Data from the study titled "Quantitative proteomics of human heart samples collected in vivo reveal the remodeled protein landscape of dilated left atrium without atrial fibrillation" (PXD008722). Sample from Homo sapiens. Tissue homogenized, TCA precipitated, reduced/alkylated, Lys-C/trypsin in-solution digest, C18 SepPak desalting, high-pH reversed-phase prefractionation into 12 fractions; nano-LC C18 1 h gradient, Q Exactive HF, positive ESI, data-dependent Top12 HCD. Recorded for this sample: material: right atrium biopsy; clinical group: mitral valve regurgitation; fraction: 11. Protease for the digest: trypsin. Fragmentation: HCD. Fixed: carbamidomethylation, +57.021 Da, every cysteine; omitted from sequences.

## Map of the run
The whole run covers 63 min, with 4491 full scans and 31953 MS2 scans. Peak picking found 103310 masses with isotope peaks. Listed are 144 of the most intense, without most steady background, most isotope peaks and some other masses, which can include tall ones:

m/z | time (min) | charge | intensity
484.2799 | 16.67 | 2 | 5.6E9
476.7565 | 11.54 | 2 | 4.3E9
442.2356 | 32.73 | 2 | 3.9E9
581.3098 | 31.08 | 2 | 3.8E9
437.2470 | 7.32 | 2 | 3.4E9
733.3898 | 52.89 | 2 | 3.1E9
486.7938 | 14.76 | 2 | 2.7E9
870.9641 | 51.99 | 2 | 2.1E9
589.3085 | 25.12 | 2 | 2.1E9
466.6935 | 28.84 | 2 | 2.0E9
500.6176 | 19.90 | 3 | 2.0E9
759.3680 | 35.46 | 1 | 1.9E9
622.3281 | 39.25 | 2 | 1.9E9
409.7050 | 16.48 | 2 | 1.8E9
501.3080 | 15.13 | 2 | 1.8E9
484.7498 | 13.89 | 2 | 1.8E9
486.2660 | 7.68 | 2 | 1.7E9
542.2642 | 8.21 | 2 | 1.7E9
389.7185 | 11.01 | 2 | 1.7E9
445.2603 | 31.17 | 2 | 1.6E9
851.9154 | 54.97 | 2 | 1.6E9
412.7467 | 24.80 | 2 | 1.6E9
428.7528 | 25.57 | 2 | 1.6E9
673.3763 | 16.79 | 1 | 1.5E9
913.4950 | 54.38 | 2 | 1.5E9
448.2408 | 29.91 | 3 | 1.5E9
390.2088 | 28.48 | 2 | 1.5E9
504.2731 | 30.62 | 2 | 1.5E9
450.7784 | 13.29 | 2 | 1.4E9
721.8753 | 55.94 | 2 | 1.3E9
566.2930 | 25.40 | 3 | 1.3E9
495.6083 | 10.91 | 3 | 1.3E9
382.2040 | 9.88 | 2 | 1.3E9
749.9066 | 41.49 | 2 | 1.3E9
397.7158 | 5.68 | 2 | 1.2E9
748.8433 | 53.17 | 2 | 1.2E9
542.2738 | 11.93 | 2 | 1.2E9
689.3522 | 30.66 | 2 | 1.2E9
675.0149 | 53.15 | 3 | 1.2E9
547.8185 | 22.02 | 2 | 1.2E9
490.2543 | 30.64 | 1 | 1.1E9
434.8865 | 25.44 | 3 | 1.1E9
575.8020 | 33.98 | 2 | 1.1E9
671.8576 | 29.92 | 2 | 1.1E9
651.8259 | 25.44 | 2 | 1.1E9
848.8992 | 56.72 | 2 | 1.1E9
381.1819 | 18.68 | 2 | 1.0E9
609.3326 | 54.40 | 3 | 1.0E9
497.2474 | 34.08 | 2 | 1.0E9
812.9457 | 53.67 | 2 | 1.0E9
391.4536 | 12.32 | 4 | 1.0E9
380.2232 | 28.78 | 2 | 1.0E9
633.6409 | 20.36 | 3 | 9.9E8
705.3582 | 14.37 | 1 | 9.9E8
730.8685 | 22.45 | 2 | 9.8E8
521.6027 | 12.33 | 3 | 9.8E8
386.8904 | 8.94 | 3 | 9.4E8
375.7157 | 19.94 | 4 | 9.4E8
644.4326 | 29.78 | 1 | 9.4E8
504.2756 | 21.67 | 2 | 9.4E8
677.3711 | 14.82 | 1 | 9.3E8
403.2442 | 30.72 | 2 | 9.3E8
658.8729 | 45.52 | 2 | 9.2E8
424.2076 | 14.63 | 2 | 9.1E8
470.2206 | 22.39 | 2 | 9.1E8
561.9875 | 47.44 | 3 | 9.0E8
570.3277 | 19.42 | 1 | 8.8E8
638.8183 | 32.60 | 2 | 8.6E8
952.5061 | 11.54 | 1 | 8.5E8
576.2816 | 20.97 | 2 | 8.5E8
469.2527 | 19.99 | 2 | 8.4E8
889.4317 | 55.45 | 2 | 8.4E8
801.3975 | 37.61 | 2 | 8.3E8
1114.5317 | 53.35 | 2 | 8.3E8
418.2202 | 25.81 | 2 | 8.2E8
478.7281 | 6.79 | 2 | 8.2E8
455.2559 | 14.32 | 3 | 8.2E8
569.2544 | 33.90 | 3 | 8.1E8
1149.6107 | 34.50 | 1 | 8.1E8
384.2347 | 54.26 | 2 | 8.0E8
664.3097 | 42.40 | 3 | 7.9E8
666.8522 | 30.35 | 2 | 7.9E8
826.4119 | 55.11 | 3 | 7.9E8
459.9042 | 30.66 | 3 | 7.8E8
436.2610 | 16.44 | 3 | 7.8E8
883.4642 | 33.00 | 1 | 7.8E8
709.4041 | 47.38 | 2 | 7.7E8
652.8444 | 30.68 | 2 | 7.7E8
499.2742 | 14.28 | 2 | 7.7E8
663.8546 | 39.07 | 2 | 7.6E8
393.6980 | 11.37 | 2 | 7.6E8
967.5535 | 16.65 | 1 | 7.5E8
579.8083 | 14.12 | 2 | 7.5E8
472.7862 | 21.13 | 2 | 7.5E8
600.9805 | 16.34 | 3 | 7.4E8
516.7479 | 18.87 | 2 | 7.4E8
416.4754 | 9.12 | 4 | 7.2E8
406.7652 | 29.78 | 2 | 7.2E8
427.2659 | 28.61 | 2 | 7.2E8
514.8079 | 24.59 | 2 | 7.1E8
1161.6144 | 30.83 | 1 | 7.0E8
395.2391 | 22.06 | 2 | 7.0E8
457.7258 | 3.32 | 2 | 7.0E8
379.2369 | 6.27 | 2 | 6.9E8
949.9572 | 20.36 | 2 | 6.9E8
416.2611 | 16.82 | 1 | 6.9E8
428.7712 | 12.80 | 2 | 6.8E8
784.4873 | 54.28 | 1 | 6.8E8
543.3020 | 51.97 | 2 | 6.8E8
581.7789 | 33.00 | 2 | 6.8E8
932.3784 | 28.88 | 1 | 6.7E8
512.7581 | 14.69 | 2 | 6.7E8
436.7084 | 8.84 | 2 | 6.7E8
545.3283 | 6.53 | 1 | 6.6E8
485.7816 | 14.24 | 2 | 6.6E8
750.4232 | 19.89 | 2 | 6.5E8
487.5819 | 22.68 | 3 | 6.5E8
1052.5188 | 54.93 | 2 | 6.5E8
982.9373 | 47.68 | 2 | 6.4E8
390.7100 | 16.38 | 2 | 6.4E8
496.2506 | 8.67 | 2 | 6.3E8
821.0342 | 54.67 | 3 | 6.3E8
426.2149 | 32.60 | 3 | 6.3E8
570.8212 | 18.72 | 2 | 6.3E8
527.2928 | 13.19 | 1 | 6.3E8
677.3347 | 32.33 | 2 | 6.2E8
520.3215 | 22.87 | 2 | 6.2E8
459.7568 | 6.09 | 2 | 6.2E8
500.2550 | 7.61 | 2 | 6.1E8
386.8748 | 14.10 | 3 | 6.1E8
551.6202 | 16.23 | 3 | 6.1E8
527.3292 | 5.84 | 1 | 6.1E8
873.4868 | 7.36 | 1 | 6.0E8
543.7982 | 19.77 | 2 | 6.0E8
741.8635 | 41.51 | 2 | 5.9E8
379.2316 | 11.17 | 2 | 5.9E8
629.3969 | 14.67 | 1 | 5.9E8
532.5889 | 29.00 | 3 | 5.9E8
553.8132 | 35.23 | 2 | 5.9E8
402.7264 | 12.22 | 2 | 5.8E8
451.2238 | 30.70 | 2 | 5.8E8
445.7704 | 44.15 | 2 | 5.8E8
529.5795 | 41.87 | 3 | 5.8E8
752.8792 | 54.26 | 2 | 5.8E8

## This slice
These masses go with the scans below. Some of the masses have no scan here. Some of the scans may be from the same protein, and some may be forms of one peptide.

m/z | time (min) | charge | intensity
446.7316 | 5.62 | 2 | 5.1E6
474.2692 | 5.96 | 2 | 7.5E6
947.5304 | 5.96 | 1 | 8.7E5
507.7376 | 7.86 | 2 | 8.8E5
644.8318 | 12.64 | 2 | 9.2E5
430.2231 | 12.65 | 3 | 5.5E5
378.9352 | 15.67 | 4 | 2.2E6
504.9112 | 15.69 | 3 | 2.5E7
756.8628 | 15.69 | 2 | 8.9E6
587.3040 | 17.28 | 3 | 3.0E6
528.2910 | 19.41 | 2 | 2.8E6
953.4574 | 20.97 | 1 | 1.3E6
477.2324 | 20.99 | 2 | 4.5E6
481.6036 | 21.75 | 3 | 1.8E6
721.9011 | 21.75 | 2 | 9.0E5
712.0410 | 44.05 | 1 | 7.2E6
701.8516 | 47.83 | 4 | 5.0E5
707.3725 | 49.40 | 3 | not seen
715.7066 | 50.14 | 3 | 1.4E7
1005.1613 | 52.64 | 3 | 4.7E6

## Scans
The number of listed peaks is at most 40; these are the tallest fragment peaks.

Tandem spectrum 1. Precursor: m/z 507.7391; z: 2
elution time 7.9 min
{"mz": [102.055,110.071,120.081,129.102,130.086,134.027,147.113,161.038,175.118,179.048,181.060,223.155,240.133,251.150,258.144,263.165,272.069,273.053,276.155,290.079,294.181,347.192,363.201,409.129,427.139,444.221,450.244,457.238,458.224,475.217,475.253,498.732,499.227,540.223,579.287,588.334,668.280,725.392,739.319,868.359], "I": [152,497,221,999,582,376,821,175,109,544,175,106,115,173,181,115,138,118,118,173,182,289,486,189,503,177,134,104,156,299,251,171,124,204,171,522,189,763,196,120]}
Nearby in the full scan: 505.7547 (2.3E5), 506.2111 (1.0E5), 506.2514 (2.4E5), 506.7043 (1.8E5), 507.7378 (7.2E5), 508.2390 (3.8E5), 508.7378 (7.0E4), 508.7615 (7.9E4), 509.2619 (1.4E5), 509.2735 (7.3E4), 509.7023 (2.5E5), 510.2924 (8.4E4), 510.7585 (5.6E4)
Labelled peaks:
y1	147.113
y2	276.155
y3	347.192
y4	475.253
y5	588.334
y6	725.392
y6^2	363.201
b2	290.079
b3	427.139
b4	540.223
b5	668.280
b6	739.319
b7	868.359
y1-H2O	129.102
y1-NH3	130.086
y2-H2O	258.144
y4-H2O	457.238
y4-NH3	458.224
b2-H2O	272.069
b2-NH3	273.053
b3-H2O	409.129
parent-H2O^2	498.732
parent-NH3^2	499.227
internal-HL-CO	223.155
internal-HL	251.150
internal-HLQA	450.244
immonium E	102.055
immonium H	110.071
Plausible peptides:
  CQ(deam)HLQAEK [0.99]

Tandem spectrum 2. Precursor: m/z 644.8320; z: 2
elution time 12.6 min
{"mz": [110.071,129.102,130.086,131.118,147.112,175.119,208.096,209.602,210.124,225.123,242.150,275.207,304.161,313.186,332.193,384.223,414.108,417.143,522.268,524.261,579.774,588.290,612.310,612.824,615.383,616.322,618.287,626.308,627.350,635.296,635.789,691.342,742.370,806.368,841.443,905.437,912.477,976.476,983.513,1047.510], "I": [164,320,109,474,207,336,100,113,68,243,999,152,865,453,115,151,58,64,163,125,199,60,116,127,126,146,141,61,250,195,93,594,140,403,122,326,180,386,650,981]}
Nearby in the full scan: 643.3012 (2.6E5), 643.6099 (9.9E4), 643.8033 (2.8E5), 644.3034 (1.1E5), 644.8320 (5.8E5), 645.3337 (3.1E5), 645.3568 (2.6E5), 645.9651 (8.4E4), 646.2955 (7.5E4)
Labelled peaks:
y1	147.112
y2	275.207
y6	691.342
y7	806.368
y8	905.437
y9	976.476
y10	1047.510
y10^2	524.261
y11^2	588.290
b2	242.150
b3	313.186
b4	384.223
y1-H2O	129.102
y1-NH3	130.086
y7-CH4SO	742.370
y8-CH4SO	841.443
y9-CH4SO	912.477
y10-CH4SO	983.513
y11-NH3^2	579.774
b2-NH3	225.123
internal-DGPM(ox)	417.143
Plausible peptides:
  LQAAVDGPM(ox)DKK [0.99]

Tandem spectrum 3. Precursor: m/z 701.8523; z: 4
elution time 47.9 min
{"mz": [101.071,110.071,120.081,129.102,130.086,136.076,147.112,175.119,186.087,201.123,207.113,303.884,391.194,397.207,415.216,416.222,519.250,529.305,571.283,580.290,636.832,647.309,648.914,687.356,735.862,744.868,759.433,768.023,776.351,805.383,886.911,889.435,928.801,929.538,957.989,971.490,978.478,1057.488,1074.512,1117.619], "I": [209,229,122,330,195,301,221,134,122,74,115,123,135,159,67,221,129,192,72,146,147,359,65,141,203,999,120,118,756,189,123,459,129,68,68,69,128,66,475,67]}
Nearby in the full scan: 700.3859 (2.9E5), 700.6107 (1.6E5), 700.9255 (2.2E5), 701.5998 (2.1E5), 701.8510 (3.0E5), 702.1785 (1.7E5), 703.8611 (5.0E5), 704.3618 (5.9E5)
Labelled peaks:
y1	175.119
y3	391.194
y4	519.250
y5	647.309
y6	776.351
y7	889.435
y9	1074.512
b8	971.490
b10^2	580.290
b11^2	636.832
b12^2	687.356
b13^2	744.868
b17^2	957.989
y9-NH3	1057.488
b10-H2O^2	571.283
b13-H2O^2	735.862
internal-QG	186.087
immonium Q	101.071
immonium H	110.071
immonium F	120.081
Plausible peptides:
  KEITSHFQSTLTDIQGQIEQQSER at M+1 [0.99]

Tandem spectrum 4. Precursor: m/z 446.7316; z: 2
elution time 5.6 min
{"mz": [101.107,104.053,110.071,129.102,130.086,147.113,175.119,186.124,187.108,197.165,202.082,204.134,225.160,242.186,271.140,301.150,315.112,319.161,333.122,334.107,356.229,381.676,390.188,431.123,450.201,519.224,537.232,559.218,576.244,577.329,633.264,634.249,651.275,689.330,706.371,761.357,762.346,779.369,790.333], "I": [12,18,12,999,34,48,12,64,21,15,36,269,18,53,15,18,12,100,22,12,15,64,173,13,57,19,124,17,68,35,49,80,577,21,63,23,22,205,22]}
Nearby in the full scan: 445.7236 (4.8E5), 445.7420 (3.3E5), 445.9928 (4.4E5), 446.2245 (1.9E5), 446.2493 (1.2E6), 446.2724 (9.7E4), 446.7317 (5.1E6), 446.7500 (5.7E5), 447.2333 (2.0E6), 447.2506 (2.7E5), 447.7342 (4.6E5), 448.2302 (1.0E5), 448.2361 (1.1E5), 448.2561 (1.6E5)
Labelled peaks:
y1	147.113
y2	204.134
y3	319.161
y4	450.201
y5	537.232
y6	651.275
y7	779.369
y7^2	390.188
b2	242.186
b3	356.229
b6	689.330
y1-H2O	129.102
y1-NH3	130.086
y2-H2O	186.124
y2-NH3	187.108
y3-H2O	301.150
y5-H2O	519.224
y6-H2O	633.264
y6-NH3	634.249
y7-H2O	761.357
y7-NH3	762.346
y7-NH3^2	381.676
b2-NH3	225.160
internal-NS	202.082
internal-NSM-H2O	315.112
internal-NSM	333.122
internal-SMD	334.107
immonium K	101.107
immonium M	104.053
Plausible peptides:
  IKNSMDGK [0.99]

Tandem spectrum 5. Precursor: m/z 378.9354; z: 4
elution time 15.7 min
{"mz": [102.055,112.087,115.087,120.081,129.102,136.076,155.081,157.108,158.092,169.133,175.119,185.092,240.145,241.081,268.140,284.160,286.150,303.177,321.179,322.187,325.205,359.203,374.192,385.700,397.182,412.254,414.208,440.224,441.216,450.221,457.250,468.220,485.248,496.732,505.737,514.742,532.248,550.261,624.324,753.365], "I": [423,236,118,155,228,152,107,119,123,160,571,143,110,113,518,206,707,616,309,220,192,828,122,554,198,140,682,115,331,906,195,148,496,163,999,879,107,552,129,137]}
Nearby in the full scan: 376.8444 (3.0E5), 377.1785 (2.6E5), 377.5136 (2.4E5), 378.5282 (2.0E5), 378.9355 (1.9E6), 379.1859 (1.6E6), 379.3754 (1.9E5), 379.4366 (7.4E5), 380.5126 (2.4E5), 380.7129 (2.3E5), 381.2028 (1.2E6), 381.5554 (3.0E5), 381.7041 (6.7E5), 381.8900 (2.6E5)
Labelled peaks:
y1	175.119
y2	322.187
y4^2	321.179
y5^2	385.700
y6^2	450.221
y8^2	550.261
b2	286.150
b3	414.208
b4	485.248
b8^2	514.742
y1-H2O	157.108
y1-NH3	158.092
y4-NH3	624.324
y5-NH3	753.365
y6-H2O^2	441.216
b2-H2O	268.140
b3-NH3	397.182
b4-NH3	468.220
b8-H2O^2	505.737
a4	457.250
immonium E	102.055
immonium R-NH3	112.087
immonium F	120.081
immonium Y	136.076
Plausible peptides:
  REQAEEERYFR [0.99]

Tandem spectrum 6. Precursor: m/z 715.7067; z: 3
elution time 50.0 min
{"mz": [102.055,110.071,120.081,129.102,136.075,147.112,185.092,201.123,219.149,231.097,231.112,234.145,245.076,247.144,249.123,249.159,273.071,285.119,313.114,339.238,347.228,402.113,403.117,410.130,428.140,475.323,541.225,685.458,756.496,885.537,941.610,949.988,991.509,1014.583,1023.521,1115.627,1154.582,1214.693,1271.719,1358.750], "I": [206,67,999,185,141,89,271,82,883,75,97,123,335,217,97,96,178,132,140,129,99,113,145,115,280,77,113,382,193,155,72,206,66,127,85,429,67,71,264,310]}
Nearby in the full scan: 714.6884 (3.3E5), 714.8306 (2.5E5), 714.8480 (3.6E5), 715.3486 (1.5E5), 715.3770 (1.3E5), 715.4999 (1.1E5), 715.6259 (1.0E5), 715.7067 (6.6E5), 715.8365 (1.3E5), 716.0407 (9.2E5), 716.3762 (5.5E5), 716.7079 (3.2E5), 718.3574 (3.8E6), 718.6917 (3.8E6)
Labelled peaks: none
Plausible peptides: unidentified

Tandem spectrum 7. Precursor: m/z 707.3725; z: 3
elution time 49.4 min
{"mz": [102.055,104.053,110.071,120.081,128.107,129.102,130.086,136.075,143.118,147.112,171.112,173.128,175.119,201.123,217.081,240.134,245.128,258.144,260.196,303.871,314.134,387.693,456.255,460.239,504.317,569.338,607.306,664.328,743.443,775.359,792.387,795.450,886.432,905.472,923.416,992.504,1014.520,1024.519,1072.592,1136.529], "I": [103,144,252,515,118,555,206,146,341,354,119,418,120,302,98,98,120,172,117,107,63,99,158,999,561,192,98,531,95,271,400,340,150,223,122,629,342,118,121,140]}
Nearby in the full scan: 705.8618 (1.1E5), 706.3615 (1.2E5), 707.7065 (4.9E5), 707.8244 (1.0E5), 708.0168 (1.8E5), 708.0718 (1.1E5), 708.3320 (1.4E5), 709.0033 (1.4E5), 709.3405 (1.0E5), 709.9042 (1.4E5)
Labelled peaks:
y1	147.112
y4	460.239
y5	607.306
y6	664.328
y7	792.387
y8	905.472
y9	992.504
b5	456.255
b6	569.338
b11	1014.520
y1-H2O	129.102
y1-NH3	130.086
y2-H2O	258.144
y7-NH3	775.359
y7-H2O^2	387.693
internal-GI-CO	143.118
internal-GI	171.112
internal-IS-CO	173.128
internal-IS	201.123
internal-SE	217.081
internal-FP	245.128
internal-PSE	314.134
immonium E	102.055
immonium F	120.081
Plausible peptides:
  GNKGVISSVDGISLQGFPSEK at M+1 [0.99]

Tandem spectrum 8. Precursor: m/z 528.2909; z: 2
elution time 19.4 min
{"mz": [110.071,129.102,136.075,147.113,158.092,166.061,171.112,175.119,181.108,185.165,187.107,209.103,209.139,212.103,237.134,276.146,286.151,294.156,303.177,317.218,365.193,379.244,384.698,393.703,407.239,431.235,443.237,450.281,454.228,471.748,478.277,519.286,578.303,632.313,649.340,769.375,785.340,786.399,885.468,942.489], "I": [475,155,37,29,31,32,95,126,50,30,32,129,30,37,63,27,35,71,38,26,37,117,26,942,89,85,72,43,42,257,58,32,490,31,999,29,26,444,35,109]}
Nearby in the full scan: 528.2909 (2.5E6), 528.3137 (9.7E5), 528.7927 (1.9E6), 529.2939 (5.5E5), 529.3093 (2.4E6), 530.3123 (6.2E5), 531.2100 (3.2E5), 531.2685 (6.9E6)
Labelled peaks:
y1	175.119
y2	303.177
y3	431.235
y4	578.303
y5	649.340
y6	786.399
y6^2	393.703
y7	885.468
y7^2	443.237
y8	942.489
y8^2	471.748
b2	171.112
b4	407.239
b5	478.277
y1-NH3	158.092
y2-NH3	286.151
y5-NH3	632.313
y6-NH3	769.375
a4	379.244
a5	450.281
parent-H2O^2	519.286
internal-HA-CO	181.108
internal-HA	209.103
internal-VH-CO	209.139
internal-VH	237.134
internal-GVH	294.156
internal-GVHA	365.193
immonium H	110.071
Plausible peptides:
  IGVHAFQQR [0.99]

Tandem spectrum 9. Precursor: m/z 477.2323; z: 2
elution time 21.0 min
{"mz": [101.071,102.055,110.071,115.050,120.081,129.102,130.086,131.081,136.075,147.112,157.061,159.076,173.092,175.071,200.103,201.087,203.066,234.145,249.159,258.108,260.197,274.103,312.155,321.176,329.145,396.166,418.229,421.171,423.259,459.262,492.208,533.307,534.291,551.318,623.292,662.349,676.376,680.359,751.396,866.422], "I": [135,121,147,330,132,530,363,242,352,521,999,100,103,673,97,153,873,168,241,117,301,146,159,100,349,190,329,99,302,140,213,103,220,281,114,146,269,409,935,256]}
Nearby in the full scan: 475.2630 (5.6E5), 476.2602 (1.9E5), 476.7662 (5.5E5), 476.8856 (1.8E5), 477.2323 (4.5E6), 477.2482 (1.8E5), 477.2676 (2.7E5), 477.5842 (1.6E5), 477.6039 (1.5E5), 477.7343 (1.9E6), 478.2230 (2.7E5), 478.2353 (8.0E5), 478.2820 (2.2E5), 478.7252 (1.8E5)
Labelled peaks:
y1	147.112
y2	260.197
y3	423.259
y4	551.318
y5	680.359
y6	751.396
y7	866.422
b2	203.066
b3	274.103
y1-H2O	129.102
y1-NH3	130.086
y4-H2O	533.307
y4-NH3	534.291
y5-H2O	662.349
a2	175.071
internal-AE-CO	173.092
internal-AE	201.087
internal-EQ	258.108
internal-AEQ	329.145
internal-EQY	421.171
internal-AEQY	492.208
immonium Q	101.071
immonium E	102.055
immonium Y	136.075
Plausible peptides:
  SDAEQYLK [0.99]

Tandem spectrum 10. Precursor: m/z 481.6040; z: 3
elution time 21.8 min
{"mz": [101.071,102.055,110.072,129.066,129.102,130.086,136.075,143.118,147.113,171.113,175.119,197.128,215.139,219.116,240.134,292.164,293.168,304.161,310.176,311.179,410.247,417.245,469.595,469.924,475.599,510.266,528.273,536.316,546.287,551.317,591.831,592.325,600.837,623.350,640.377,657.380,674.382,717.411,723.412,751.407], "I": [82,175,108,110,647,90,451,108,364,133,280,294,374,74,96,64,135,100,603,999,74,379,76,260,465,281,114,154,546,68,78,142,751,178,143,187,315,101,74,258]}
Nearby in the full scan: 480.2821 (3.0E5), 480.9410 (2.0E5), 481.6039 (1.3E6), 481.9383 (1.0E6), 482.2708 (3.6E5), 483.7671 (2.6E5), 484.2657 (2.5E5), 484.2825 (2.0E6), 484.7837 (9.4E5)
Labelled peaks:
y1	175.119
y2	304.161
y3	417.245
y4	546.287
y5	674.382
y8^2	536.316
y9^2	600.837
y10^2	657.380
b4	528.273
y9-H2O^2	591.831
y9-NH3^2	592.325
b4-H2O	510.266
b5-H2O	623.350
b6-H2O	751.407
a1	102.055
a2	215.139
parent-H2O^3	475.599
immonium Q	101.071
Plausible peptides:
  EIERLQKEIER [0.99]

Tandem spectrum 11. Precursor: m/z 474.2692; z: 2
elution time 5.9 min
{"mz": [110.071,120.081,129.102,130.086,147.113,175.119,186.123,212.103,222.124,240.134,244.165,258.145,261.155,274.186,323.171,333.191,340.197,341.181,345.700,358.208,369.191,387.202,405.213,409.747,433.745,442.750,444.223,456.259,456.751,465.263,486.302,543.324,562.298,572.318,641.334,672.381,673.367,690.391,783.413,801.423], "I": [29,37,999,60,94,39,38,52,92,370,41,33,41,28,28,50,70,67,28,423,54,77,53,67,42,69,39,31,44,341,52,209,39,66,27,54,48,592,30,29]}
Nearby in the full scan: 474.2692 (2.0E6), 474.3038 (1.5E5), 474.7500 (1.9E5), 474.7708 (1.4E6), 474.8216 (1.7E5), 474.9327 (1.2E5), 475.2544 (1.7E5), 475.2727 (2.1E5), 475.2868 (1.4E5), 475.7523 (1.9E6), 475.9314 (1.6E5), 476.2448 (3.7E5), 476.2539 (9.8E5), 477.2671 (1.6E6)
Labelled peaks:
y1	147.113
y2	261.155
y3	358.208
y4	486.302
y5	543.324
y6	690.391
y6^2	345.700
y7^2	409.747
b2	258.145
b3	405.213
b7	801.423
y1-H2O	129.102
y1-NH3	130.086
y3-H2O	340.197
y3-NH3	341.181
y6-NH3	673.367
b2-H2O	240.134
b3-H2O	387.202
b4-H2O	444.223
b5-H2O	572.318
b7-H2O	783.413
parent-H2O^2	465.263
internal-GK	186.123
internal-PN	212.103
internal-KFG	333.191
immonium F	120.081
Plausible peptides:
  EKFGKPNK [0.99]

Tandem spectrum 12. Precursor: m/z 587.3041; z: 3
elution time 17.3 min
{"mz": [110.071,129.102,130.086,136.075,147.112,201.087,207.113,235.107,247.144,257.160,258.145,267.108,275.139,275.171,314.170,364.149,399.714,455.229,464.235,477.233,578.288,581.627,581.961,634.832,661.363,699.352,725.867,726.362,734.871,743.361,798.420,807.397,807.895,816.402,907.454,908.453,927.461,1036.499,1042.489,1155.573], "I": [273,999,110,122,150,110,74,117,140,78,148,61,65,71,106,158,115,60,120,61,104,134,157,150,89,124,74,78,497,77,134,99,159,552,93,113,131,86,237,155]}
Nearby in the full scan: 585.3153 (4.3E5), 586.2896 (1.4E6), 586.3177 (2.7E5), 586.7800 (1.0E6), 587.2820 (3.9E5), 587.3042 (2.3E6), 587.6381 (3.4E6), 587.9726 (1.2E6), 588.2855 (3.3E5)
Labelled peaks:
y1	147.112
y2	275.171
y5	661.363
y6	798.420
y6^2	399.714
y7	927.461
y7^2	464.235
y8	1042.489
y9	1155.573
y9^2	578.288
y10^2	634.832
y11^2	699.352
y12^2	734.871
y13^2	816.402
b13^2	807.397
y1-H2O	129.102
y1-NH3	130.086
y2-H2O	257.160
y2-NH3	258.145
y7-H2O^2	455.229
y12-H2O^2	725.867
y12-NH3^2	726.362
y13-NH3^2	807.895
b2-NH3	275.139
parent-NH3^3	581.627
internal-AE	201.087
internal-YA-CO	207.113
internal-YA	235.107
internal-EH	267.108
internal-AEL	314.170
internal-YAE	364.149
internal-YAEL	477.233
immonium H	110.071
immonium Y	136.075
parent-NH3^3 M+1	581.961
Plausible peptides:
  KYAELLDEHRTEQK [0.99]

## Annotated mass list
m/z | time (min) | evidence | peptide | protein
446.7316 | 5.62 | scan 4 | IKNSMDGK | EXOC5
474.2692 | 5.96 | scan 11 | EKFGKPNK | HDGF (or a close relative)
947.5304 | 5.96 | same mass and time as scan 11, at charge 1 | EKFGKPNK | HDGF (or a close relative)
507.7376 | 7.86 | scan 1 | CQ(deam)HLQAEK | MYH9
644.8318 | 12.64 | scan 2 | LQAAVDGPM(ox)DKK | BCAP31
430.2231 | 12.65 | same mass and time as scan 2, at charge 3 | LQAAVDGPM(ox)DKK | BCAP31
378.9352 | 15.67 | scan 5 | REQAEEERYFR | ATP5IF1
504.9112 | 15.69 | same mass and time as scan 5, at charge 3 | REQAEEERYFR | ATP5IF1
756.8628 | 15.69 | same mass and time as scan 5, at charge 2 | REQAEEERYFR | ATP5IF1
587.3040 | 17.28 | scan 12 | KYAELLDEHRTEQK | TXLNB
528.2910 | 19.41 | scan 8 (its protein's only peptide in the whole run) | IGVHAFQQR | ISG15 (rests on one peptide)
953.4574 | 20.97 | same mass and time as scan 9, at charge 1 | SDAEQYLK | EXOC5
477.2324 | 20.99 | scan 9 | SDAEQYLK | EXOC5
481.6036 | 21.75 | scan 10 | EIERLQKEIER | ATP5IF1
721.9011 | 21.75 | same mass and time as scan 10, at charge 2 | EIERLQKEIER | ATP5IF1
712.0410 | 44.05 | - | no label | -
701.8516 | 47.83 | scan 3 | KEITSHFQSTLTDIQGQIEQQSER at M+1 | TXLNB
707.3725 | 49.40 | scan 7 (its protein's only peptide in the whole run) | GNKGVISSVDGISLQGFPSEK at M+1 | ZFYVE16 (rests on one peptide)
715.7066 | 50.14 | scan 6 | no label | -
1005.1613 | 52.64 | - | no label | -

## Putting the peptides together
- Scans 3 and 12: 2 peptides of Beta-taxilin (TXLNB, Q8N3L3). These scans cover residues 168-181 and 244-267 of its 684 residues.
- Scans 4 and 9: 2 peptides of Exocyst complex component 5 (EXOC5, O00471). These scans cover residues 298-305 and 590-597 of its 708 residues.
- Scans 5 and 10: 2 peptides of ATPase inhibitor, mitochondrial (ATP5IF1, Q9UII2). These scans cover residues 50-60 and 84-94 of its 106 residues.